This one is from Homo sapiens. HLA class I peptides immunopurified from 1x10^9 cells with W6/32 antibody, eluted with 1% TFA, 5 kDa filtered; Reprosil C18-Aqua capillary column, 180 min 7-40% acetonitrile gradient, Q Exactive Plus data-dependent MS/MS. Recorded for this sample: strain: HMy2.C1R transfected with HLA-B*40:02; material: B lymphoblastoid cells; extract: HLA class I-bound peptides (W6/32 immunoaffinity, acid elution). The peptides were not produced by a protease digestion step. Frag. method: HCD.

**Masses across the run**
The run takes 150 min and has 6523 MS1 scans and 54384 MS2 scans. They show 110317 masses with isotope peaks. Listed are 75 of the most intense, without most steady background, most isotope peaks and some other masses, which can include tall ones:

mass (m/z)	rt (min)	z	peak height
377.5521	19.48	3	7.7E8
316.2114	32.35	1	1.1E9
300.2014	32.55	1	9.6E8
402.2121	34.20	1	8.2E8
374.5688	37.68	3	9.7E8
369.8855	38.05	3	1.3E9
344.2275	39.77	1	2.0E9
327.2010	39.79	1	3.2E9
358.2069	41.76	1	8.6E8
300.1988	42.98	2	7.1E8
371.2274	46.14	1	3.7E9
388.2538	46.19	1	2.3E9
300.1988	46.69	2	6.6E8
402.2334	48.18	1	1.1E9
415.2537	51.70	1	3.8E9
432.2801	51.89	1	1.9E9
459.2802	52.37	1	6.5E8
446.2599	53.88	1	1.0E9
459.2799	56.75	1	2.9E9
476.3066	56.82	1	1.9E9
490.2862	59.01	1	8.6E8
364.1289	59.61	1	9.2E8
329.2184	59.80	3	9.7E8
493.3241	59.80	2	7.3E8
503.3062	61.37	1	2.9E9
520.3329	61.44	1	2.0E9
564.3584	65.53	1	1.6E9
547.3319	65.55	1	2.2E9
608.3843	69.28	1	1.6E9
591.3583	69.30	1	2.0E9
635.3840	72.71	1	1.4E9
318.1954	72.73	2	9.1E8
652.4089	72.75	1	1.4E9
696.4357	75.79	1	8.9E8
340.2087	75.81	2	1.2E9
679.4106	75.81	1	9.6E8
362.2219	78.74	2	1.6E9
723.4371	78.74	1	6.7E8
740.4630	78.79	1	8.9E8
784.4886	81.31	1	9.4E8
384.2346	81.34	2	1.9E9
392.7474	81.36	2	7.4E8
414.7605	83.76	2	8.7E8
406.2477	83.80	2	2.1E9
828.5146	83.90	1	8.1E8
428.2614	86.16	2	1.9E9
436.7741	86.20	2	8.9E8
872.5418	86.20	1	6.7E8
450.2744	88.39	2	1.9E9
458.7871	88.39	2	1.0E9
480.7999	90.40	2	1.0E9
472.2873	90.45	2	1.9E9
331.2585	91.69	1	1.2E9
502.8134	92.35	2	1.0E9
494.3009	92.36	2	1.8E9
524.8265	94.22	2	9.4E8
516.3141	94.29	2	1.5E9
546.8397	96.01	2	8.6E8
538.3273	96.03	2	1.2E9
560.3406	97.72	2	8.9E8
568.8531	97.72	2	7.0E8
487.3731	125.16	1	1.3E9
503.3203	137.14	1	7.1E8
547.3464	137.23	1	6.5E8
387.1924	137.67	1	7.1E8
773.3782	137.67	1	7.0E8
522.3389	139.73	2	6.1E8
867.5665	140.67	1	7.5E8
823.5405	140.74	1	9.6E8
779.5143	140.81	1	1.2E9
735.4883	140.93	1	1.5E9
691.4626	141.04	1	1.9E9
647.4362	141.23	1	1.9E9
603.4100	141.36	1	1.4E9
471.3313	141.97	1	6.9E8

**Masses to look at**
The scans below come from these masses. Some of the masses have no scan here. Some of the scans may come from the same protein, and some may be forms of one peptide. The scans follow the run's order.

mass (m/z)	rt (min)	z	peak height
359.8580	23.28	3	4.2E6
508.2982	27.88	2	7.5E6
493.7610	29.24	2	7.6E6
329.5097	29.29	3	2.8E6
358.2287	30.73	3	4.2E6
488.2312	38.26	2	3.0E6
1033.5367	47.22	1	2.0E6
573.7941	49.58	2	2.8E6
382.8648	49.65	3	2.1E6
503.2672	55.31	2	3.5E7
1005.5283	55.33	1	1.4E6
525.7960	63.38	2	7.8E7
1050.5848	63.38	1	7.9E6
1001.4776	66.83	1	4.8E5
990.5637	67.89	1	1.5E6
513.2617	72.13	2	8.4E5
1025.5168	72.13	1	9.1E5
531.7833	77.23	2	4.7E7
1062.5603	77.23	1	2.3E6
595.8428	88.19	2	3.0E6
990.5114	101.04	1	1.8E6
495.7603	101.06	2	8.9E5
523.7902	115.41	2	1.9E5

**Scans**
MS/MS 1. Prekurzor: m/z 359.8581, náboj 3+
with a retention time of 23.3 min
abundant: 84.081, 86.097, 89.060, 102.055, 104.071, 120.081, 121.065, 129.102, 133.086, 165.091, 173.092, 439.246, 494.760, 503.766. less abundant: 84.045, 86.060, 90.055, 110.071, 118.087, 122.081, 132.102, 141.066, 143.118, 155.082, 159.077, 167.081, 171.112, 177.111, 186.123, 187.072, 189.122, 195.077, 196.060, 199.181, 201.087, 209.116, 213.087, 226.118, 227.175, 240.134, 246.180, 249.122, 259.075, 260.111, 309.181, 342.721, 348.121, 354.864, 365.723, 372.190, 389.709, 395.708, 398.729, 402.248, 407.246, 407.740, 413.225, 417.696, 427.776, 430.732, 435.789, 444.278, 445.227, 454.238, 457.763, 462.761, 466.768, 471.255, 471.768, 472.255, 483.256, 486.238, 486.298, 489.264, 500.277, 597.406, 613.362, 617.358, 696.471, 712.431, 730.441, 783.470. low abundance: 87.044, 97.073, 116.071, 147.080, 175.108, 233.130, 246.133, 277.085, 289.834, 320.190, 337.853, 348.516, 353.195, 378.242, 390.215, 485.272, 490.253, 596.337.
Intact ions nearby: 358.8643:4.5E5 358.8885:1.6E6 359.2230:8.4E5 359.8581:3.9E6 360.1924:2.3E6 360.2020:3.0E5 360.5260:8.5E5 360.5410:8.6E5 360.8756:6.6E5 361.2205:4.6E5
Fragment annotation:
ion	m/z
imm. L/I	86.097
a2	173.092
imm. K-NH3	84.081
imm. E	102.055
y8-H2O(2+)	494.760
y8(2+)	503.766
y7(2+)	439.246
b2	201.087
imm. E-H2O	84.045
y7-CH4SO(2+)	407.246
y8-CH4SO(2+)	471.768
y1	118.087
y7-NH3(2+)	430.732
y5	617.358
y4	489.264
int(KENK)	500.277
y6(2+)	365.723
y6	730.441
y5(2+)	309.181
y4-H2O	471.255
b3	348.121
y2	246.180
y6-H2O	712.431
int(LKEN)	485.272
Ranked matches:
* AEM[Oxidation]LKENKV - 0.99

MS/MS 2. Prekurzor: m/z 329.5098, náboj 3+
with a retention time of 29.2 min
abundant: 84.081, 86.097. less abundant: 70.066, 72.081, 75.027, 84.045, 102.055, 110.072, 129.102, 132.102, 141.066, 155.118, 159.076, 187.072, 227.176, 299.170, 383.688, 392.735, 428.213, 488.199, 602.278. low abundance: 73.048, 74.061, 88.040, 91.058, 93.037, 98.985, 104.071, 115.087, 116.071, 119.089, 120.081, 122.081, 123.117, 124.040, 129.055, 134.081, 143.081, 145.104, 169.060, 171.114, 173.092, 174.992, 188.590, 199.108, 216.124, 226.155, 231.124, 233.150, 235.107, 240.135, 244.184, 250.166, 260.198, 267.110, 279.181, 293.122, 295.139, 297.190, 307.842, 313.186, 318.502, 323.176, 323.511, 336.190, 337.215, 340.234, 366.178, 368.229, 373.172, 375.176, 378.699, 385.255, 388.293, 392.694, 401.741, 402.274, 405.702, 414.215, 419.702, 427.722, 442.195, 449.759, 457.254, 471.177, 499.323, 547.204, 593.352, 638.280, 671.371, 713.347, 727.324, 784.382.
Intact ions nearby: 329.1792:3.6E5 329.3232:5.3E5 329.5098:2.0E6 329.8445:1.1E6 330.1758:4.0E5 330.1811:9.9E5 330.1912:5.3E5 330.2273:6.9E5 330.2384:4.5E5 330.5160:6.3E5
Fragment annotation:
ion	m/z
imm. L/I	86.097
imm. K-NH3	84.081
y1	132.102
b4	488.199
imm. P	70.066
b8(2+)	428.213
imm. E	102.055
imm. E-H2O	84.045
y6-NH3(2+)	299.170
b7-H2O(2+)	383.688
int(PKAA)	368.229
y5(2+)	250.166
b3	373.172
b2-H2O	240.135
b6	713.347
b8-NH3(2+)	419.702
y4	402.274
imm. D	88.040
b4-NH3	471.177
y5	499.323
int(PKA)	297.190
p-H2O(3+)	323.511
b7(2+)	392.694
b7	784.382
Ranked matches:
* KEDDPKAAL - 0.99

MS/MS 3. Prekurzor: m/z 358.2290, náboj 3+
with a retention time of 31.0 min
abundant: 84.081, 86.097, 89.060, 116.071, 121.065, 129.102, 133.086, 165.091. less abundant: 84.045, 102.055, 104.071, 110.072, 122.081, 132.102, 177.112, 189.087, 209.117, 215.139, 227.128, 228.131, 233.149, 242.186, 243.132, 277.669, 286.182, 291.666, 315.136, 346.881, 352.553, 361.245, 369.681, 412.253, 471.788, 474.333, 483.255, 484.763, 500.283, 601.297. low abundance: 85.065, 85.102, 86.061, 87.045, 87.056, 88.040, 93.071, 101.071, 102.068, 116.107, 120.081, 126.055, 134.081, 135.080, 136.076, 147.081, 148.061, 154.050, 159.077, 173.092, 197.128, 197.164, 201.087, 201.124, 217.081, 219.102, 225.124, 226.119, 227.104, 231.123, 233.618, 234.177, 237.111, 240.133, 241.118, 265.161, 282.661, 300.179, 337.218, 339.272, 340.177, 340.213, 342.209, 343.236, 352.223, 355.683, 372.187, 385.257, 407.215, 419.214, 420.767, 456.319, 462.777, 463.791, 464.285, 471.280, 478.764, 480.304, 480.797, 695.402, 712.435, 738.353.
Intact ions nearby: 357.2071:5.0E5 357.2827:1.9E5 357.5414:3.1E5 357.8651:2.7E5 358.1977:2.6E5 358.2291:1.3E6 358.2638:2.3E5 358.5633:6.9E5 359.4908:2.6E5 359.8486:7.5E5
Fragment annotation:
ion	m/z
imm. L/I	86.097
imm. K-NH3	84.081
b2-NH3(2+)	121.065
y1	132.102
p-NH3(3+)	352.553
y2-H2O	215.139
y4	474.333
imm. E-H2O	84.045
imm. E	102.055
b4	500.283
b4-NH3	483.255
b5-NH3(2+)	291.666
b7-NH3(2+)	412.253
y3	361.245
y2	233.149
y3-H2O	343.236
b2-H2O	240.133
y8-H2O(2+)	463.791
b3	372.187
imm. N	87.056
b7(2+)	420.767
b2-NH3	241.118
b8-NH3(2+)	462.777
b6	712.435
y4-H2O	456.319
p-H2O(3+)	352.223
b5(2+)	300.179
b6-NH3	695.402
Ranked matches:
* KENKVLKTL - 0.99

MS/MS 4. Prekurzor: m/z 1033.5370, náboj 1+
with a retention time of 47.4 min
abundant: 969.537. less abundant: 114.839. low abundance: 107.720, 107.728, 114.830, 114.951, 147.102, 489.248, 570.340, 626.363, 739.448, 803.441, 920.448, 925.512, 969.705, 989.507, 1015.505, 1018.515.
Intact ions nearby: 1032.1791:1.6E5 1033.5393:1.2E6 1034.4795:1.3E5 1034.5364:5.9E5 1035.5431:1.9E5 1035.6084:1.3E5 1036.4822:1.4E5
Fragment annotation:
ion	m/z
p-CH4SO	969.537
y7	803.441
y7-CH4SO	739.448
y6-CH4SO	626.363
p-H2O	1015.505
Ranked matches:
* TEIGPRM[Oxidation]TL - 0.60
* LEALVGRM[Oxidation]E - 0.10
The fragments do not clearly separate these candidates.

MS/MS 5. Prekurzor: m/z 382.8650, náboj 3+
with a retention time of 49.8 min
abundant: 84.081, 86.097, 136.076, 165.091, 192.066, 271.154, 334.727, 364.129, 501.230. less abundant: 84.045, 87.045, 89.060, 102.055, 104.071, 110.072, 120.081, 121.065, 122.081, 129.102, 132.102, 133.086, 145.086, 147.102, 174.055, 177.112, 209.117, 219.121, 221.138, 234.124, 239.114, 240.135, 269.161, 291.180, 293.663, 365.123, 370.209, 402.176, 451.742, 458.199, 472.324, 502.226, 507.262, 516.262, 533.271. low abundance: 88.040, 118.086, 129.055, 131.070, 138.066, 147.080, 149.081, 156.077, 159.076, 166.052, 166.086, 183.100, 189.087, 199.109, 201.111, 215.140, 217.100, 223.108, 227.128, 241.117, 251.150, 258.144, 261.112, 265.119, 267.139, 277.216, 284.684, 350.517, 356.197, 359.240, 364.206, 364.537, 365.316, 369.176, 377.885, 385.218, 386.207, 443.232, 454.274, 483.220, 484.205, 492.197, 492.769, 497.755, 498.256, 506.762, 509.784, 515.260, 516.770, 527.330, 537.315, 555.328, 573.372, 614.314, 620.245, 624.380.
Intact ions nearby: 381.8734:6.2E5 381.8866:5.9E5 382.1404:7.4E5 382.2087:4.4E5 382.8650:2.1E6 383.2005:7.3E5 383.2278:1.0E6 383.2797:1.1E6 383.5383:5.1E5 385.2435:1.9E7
Fragment annotation:
ion	m/z
imm. L/I	86.097
b4	501.230
imm. K-NH3	84.081
imm. Y	136.076
y2	269.161
y4	533.271
y1	132.102
b2-NH3(2+)	121.065
imm. H	110.072
y3	370.209
imm. E	102.055
imm. E-H2O	84.045
b2-H2O	240.135
int(YTH)	402.176
b3	386.207
b2	258.144
imm. D	88.040
y2-H2O	251.150
b5	614.314
y4-H2O	515.260
b4-NH3	484.205
y4(2+)	267.139
b2-NH3	241.117
b4-H2O	483.220
b3-NH3	369.176
Ranked matches:
* KEQDIYTHL - 0.99

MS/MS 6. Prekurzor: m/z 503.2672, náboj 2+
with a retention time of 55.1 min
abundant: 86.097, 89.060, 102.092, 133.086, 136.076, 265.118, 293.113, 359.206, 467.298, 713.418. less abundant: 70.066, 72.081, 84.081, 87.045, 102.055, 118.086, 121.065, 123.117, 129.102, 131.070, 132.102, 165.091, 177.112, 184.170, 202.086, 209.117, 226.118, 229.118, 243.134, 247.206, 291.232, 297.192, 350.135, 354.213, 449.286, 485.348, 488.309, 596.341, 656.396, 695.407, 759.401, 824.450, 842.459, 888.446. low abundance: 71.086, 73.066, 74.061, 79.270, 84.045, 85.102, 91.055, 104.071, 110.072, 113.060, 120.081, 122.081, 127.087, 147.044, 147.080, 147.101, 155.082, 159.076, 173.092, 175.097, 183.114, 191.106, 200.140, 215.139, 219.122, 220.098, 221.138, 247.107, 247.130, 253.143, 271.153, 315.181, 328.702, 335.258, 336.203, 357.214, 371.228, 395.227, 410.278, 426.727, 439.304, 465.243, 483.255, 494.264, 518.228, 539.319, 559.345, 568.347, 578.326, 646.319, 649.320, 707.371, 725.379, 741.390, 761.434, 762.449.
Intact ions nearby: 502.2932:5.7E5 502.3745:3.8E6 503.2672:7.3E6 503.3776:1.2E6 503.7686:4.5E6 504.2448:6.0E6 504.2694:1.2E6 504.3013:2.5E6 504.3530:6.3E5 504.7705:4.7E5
Fragment annotation:
ion	m/z
imm. Y	136.076
a2	265.118
y7	713.418
b2	293.113
imm. L/I	86.097
imm. V	72.081
y1	118.086
int(GPAK)	354.213
y2-H2O	229.118
y8	842.459
y6	656.396
imm. E	102.055
b3	350.135
int(PAK)	297.192
b8	888.446
imm. P	70.066
b7	759.401
int(IE)	243.134
y4	488.309
y8-H2O	824.450
int(GPA)	226.118
imm. K-NH3	84.081
y7-H2O	695.407
y6(2+)	328.702
int(GP)	155.082
int(IE-CO)	215.139
y5	559.345
imm. E-H2O	84.045
y7(2+)	357.214
int(PAKIE)	539.319
int(PAKI)	410.278
int(KIE)	371.228
b6	646.319
int(GP-CO)	127.087
int(AK)	200.140
b7-H2O	741.390
p-H2O(2+)	494.264
b5	518.228
y2	247.130
Ranked matches:
* YEGPAKIEV - 0.99

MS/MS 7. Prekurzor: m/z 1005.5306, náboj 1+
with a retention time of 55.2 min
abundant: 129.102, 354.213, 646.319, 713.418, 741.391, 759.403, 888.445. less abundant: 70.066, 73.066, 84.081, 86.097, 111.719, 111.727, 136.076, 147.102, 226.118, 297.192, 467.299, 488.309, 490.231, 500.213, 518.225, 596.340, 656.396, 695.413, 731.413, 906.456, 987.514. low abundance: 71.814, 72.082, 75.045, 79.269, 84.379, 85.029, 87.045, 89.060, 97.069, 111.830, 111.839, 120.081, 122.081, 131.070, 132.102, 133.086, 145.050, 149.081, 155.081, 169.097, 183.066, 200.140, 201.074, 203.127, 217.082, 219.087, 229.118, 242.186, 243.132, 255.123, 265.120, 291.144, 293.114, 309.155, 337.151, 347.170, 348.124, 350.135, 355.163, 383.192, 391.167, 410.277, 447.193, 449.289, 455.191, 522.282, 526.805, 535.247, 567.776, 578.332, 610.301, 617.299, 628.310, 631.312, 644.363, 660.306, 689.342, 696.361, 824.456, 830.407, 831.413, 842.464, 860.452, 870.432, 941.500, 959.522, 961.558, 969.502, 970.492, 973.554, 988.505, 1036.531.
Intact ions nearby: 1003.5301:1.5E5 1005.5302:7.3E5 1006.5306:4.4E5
Same neutral mass as scan 6, in a different charge state and at about the same time. The peaks in common include that scan's b5, b6, b7, b8, y4, y6, y7 and y8.
Fragment annotation:
ion	m/z
b7	759.403
y7	713.418
b6	646.319
b8	888.445
int(GPAK)	354.213
b7-H2O	741.391
y4	488.309
b5	518.225
int(PAK)	297.192
y6	656.396
a7	731.413
p-H2O	987.514
a5	490.231
int(GPA)	226.118
imm. K-NH3	84.081
imm. L/I	86.097
b5-H2O	500.213
imm. P	70.066
y7-H2O	695.413
imm. Y	136.076
int(EGPA)	355.163
int(PAKI)	410.277
p-NH3	988.505
b6-H2O	628.310
b3	350.135
imm. V	72.082
a8	860.452
int(AK)	200.140
b4	447.193
y8	842.464
b2	293.114
b8-H2O	870.432
int(IE)	243.132
y2-H2O	229.118
int(KI)	242.186
int(PA)	169.097
int(GP)	155.081
y8-H2O	824.456
a2	265.120
Ranked matches:
* YEGPAKIEV - 0.99

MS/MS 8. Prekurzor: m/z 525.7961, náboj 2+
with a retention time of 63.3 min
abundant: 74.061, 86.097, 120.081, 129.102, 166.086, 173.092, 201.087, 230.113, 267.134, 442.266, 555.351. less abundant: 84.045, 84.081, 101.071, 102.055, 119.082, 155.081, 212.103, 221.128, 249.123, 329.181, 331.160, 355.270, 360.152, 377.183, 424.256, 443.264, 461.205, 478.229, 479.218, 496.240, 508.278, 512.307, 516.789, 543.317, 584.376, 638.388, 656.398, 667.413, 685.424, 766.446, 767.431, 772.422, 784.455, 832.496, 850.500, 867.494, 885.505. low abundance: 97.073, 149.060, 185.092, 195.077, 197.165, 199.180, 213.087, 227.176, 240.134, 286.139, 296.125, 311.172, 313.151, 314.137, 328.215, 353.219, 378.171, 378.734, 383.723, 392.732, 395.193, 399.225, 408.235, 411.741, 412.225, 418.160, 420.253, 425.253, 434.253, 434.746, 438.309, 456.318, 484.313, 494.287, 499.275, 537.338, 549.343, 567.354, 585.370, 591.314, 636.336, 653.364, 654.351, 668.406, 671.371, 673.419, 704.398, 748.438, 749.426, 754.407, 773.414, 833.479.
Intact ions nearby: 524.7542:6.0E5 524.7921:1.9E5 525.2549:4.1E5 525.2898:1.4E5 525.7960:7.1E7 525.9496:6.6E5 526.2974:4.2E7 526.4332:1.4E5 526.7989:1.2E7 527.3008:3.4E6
Fragment annotation:
ion	m/z
y1	166.086
y2	267.134
imm. F	120.081
imm. T	74.061
b5	555.351
int(TQ)	230.113
b4	442.266
imm. L/I	86.097
a2	173.092
b2	201.087
y2-H2O	249.123
y4-H2O	478.229
imm. K-NH3	84.081
b6	656.398
b4-H2O	424.256
b7	784.455
y7	850.500
imm. Q	101.071
y3-H2O	377.183
int(TQT)	331.160
imm. E-H2O	84.045
b6-H2O	638.388
b3	329.181
p-H2O(2+)	516.789
y4-NH3	479.218
int(KLI)	355.270
b8	885.505
b8-H2O	867.494
imm. E	102.055
int(TQ-H2O)	212.103
y4	496.240
y7-H2O	832.496
b7-NH3	767.431
b7-H2O	766.446
b7-H2O(2+)	383.723
y7-NH3	833.479
int(KLIT)	456.318
y6-H2O	704.398
b5-H2O	537.338
int(LI-CO)	199.180
y5-H2O	591.314
y3	395.193
b7(2+)	392.732
int(LI)	227.176
b8-NH3(2+)	434.746
b3-H2O	311.172
int(TQT-H2O)	313.151
b8-H2O(2+)	434.253
int(EKLI)	484.313
Ranked matches:
* AEKLITQTF - 0.99

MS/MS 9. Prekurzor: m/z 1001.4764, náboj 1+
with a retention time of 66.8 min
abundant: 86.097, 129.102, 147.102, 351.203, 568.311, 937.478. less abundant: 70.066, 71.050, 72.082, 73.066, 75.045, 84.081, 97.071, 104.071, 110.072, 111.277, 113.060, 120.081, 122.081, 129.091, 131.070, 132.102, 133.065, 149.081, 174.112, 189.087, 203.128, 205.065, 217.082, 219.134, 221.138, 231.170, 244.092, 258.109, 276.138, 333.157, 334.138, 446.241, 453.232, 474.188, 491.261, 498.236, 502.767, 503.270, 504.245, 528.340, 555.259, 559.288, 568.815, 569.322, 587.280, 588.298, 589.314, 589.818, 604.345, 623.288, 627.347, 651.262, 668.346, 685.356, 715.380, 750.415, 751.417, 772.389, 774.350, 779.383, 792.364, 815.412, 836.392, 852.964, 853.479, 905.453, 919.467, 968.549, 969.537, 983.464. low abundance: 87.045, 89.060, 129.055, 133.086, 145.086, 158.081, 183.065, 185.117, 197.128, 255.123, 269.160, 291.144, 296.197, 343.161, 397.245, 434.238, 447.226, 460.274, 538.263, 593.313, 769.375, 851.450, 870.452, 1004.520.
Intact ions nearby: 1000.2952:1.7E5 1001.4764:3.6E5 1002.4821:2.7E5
Fragment annotation:
ion	m/z
p-CH4SO	937.478
imm. L/I	86.097
y3	351.203
y5	555.259
b6-CH4SO	587.280
y7	815.412
b7-CH4SO	715.380
imm. F	120.081
y7-CH4SO	751.417
b8	836.392
y6	668.346
b3	334.138
y5-CH4SO	491.261
b7	779.383
p-H2O	983.464
y4	498.236
imm. K-NH3	84.081
b5	504.245
y6-CH4SO	604.345
y4-CH4SO	434.238
b4	447.226
Ranked matches:
* GEFLGM[Oxidation]KGF - 0.99

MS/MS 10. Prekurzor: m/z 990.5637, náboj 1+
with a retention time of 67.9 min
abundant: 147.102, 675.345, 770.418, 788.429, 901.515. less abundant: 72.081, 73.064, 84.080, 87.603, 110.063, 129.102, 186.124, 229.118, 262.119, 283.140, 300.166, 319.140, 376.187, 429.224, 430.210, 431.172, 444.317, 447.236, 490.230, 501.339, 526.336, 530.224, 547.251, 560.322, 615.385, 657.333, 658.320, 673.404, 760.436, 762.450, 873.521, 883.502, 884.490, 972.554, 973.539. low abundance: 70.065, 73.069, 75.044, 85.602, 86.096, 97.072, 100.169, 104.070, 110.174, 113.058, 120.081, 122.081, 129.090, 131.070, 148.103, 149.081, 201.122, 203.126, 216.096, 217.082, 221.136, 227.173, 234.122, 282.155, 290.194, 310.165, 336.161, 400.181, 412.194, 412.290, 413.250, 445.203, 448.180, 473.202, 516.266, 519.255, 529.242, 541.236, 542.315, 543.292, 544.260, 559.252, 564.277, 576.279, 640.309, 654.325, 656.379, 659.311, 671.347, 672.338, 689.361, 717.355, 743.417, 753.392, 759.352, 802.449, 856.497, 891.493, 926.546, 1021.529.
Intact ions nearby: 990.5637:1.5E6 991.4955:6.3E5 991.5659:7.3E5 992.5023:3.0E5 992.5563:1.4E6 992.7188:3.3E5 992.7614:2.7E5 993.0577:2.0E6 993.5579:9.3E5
Fragment annotation:
ion	m/z
b7	788.429
b8	901.515
b6	675.345
b7-H2O	770.418
b6-NH3	658.320
b2	229.118
b5	547.251
y5	501.339
b4	490.230
y7	762.450
int(NGK)	300.166
a7	760.436
y4	444.317
a8	873.521
int(FNGK)	447.236
b6-H2O	657.333
imm. K-NH3	84.080
int(GK)	186.124
p-NH3	973.539
b5-NH3	530.224
b3	376.187
b8-NH3	884.490
y6	615.385
p-H2O	972.554
int(FN)	262.119
int(FNG)	319.140
b8-H2O	883.502
imm. V	72.081
imm. L/I	86.096
int(NGKL)	413.250
int(GKLL)	412.290
imm. F	120.081
a5	519.255
y8	891.493
int(FN-CO)	234.122
a2	201.122
b4-NH3	473.202
b5-H2O	529.242
int(EFNG)	448.180
Ranked matches:
* VEFNGKLLA - 0.99

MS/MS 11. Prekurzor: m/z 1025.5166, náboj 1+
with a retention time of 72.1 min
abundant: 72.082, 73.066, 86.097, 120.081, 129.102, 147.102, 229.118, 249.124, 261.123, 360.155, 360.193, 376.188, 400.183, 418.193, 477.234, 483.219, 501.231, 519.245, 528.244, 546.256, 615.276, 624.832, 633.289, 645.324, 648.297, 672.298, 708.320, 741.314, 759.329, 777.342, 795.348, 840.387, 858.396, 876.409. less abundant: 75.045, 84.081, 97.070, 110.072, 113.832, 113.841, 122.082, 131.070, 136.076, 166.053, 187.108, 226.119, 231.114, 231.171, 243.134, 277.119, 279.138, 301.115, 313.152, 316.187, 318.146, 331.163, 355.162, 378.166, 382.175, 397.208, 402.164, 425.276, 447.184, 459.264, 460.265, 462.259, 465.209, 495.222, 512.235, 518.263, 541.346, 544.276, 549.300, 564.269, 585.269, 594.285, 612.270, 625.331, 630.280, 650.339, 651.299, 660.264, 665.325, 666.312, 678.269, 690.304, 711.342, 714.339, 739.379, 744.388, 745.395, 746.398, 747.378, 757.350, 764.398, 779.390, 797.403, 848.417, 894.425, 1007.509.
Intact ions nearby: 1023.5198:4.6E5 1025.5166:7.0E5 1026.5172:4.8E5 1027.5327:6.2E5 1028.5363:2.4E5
Fragment annotation:
ion	m/z
b8-H2O	777.342
b5-H2O	546.256
b2	229.118
b9-H2O	876.409
b4	477.234
imm. V	72.082
b3	376.188
b8	795.348
imm. L/I	86.097
b6-H2O	633.289
imm. F	120.081
int(EFT-H2O)	360.155
b7	708.320
b9	894.425
b7-H2O	690.304
int(EFT)	378.166
int(SGSV)	331.163
b5	564.269
p-H2O	1007.509
y2	231.171
y5	462.259
b6	651.299
y7	650.339
y8	797.403
y8-H2O	779.390
Ranked matches:
* VEFTSSGSVL - 0.99

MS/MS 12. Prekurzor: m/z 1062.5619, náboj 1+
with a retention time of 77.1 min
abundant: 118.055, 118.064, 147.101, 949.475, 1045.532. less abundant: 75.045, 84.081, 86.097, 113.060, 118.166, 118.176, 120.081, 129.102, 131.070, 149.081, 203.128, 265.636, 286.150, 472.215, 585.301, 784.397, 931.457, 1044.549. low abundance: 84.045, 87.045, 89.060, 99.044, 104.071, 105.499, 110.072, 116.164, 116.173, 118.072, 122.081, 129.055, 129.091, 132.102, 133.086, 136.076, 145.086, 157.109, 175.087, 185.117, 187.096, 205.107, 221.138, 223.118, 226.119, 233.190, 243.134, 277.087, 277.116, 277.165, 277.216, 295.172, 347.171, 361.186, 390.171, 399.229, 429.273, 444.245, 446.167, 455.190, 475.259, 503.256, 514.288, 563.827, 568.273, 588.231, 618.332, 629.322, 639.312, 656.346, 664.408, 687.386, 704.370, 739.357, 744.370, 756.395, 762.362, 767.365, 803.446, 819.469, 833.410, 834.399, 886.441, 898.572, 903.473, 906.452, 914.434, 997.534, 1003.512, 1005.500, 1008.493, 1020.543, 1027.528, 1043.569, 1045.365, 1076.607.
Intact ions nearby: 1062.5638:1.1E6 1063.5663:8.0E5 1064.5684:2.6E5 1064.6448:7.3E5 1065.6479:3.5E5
Fragment annotation:
ion	m/z
p-NH3	1045.532
b4	472.215
p-H2O	1044.549
imm. L/I	86.097
b2	286.150
b8	931.457
b7	784.397
b5	585.301
imm. F	120.081
b6	656.346
a8	903.473
b7-NH3	767.365
b8-NH3	914.434
b4-NH3	455.190
y1	132.102
b6-NH3	639.312
b5-NH3	568.273
y8	906.452
imm. E-H2O	84.045
int(AQF)	347.171
Ranked matches:
* REGEIAQFL - 0.99

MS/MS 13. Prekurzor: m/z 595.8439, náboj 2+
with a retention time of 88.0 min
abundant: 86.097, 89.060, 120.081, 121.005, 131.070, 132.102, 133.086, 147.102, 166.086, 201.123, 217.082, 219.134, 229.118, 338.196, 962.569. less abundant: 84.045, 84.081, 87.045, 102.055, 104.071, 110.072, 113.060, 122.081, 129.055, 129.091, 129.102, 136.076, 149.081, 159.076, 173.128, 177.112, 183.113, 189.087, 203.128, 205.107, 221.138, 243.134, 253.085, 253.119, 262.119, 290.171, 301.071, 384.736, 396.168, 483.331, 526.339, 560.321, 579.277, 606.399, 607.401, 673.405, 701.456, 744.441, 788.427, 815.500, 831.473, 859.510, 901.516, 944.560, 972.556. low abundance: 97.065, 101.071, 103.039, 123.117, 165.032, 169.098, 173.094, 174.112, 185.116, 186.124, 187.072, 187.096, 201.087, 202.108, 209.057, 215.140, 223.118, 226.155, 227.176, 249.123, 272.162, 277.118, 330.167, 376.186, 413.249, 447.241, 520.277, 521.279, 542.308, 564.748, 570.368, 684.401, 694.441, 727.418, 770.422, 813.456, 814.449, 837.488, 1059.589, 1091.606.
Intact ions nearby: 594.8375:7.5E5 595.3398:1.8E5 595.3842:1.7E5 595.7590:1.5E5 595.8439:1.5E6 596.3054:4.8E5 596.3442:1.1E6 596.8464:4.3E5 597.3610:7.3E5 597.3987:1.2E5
Against scan 10, the neutral mass is about 200.12 Da heavier. Recurring here: that scan's b2, b3, b7 and b8. Shifted by that mass: that scan's y5 to 701.456 (y7 here), y6 to 815.500 (y8 here), y7 to 962.569 (y9 here), y8 to 1091.606 (y10 here).
Fragment annotation:
ion	m/z
imm. L/I	86.097
a2	201.123
b2	229.118
y2	219.134
imm. F	120.081
y1	132.102
y9	962.569
imm. K-NH3	84.081
y7	701.456
y8	815.500
imm. E	102.055
b9	972.556
imm. E-H2O	84.045
b8	901.516
b7	788.427
y3	290.171
y9-H2O	944.560
b3	376.186
y10	1091.606
b10	1059.589
y3-H2O	272.162
int(NGKL)	413.249
b7-H2O	770.422
Ranked matches:
* VEFNGKLLASI - 0.99

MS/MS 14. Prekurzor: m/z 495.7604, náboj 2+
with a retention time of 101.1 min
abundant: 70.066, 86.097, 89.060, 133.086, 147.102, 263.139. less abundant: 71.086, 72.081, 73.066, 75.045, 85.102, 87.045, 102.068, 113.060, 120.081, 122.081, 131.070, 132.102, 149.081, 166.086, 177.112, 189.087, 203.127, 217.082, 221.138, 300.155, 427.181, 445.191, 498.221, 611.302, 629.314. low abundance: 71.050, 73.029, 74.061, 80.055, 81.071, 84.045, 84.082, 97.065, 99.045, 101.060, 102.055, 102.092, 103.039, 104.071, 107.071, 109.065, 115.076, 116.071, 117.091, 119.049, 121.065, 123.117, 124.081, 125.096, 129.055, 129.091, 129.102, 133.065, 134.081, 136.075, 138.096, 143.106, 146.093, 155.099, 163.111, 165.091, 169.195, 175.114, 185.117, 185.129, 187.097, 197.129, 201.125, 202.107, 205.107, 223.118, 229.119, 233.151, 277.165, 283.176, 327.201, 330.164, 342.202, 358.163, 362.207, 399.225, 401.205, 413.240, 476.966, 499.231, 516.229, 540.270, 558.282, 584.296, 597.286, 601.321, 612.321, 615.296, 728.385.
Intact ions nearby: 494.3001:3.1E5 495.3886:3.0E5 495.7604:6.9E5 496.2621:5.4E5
Fragment annotation:
ion	m/z
y2	263.139
imm. P	70.066
imm. L/I	86.097
imm. V	72.081
b2	217.082
imm. F	120.081
b6	629.314
y1	166.086
a2	189.087
int(DLA)	300.155
b4-H2O	427.181
b4	445.191
b6-H2O	611.302
int(DLAV)	399.225
int(LDLA)	413.240
b5-H2O	540.270
b5	558.282
b3	330.164
imm. E	102.055
int(LDL)	342.202
a6	601.321
int(ELD)	358.163
y3	362.207
b7	728.385
imm. E-H2O	84.045
Ranked matches:
* SELDLAVPF - 0.99

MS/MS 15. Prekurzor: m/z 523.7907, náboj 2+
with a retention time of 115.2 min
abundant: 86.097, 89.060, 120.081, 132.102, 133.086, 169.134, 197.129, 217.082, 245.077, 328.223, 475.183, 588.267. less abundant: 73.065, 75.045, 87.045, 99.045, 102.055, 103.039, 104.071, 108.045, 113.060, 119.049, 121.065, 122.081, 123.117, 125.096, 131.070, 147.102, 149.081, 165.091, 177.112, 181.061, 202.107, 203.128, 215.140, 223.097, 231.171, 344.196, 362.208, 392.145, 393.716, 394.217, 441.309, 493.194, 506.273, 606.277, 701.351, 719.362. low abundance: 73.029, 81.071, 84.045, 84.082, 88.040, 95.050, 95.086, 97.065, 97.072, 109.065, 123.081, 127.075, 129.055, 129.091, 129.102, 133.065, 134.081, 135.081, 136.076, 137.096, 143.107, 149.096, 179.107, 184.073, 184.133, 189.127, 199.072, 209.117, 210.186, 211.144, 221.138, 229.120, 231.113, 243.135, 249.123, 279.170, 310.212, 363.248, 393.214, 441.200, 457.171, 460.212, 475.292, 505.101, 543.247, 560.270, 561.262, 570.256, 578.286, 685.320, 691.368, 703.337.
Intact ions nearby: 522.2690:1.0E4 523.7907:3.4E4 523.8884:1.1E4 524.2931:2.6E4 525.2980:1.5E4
Fragment annotation:
ion	m/z
imm. L/I	86.097
y1	132.102
y3	328.223
int(PV)	197.129
b5-H2O	588.267
b4-H2O	475.183
imm. F	120.081
int(PV-CO)	169.134
b2	245.077
a2	217.082
b4	493.194
b5	606.277
b6	719.362
int(FTI-H2O)	344.196
y2	231.171
b6-H2O	701.351
b3	392.145
y4	441.309
int(TI)	215.140
int(FTI)	362.208
imm. E	102.055
a5	578.286
int(FT-H2O)	231.113
imm. E-H2O	84.045
y3-H2O	310.212
int(FT)	249.123
int(FTII)	475.292
int(IP)	211.144
a1	88.040
a6	691.368
Ranked matches:
* DEFTIIPVL - 0.99

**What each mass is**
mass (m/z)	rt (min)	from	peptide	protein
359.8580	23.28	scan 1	AEM[Oxidation]LKENKV	TMOD1
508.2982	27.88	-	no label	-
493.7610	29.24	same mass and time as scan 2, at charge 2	KEDDPKAAL	COPS2
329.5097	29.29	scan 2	KEDDPKAAL	COPS2
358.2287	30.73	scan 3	KENKVLKTL	TMOD1
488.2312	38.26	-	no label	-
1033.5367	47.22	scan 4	TEIGPRM[Oxidation]TL (uncertain)	PPAN, if the peptide is right
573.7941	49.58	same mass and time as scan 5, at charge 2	KEQDIYTHL	CDK5RAP2
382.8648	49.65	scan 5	KEQDIYTHL	CDK5RAP2
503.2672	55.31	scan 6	YEGPAKIEV	NFKB2
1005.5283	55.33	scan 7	YEGPAKIEV	NFKB2
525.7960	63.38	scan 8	AEKLITQTF	NUDC
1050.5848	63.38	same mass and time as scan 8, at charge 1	AEKLITQTF	NUDC
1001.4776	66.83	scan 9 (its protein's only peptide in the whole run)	GEFLGM[Oxidation]KGF	YIPF3 (rests on one peptide)
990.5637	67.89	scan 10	VEFNGKLLA	DDB1
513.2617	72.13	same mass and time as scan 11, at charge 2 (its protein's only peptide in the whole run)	VEFTSSGSVL	DDX42 (rests on one peptide)
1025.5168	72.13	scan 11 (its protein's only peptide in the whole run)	VEFTSSGSVL	DDX42 (rests on one peptide)
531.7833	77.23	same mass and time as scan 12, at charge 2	REGEIAQFL	AIP
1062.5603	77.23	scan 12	REGEIAQFL	AIP
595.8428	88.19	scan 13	VEFNGKLLASI	DDB1
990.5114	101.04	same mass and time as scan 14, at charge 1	SELDLAVPF	NUDC
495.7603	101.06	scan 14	SELDLAVPF	NUDC
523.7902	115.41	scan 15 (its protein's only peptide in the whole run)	DEFTIIPVL	MEMO1 (rests on one peptide)

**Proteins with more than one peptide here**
- Scans 1 and 3: 2 peptides of Tropomodulin-1 (TMOD1, P28289). These scans cover residues 245-257 of its 359 residues.
- Scans 8 and 14: 2 peptides of Nuclear migration protein nudC (NUDC, Q9Y266). These scans cover residues 51-59 and 179-187 of its 331 residues.
- Scans 10 and 13: 2 peptides of DNA damage-binding protein 1 (DDB1, Q16531). These scans cover residues 874-884 of its 1140 residues.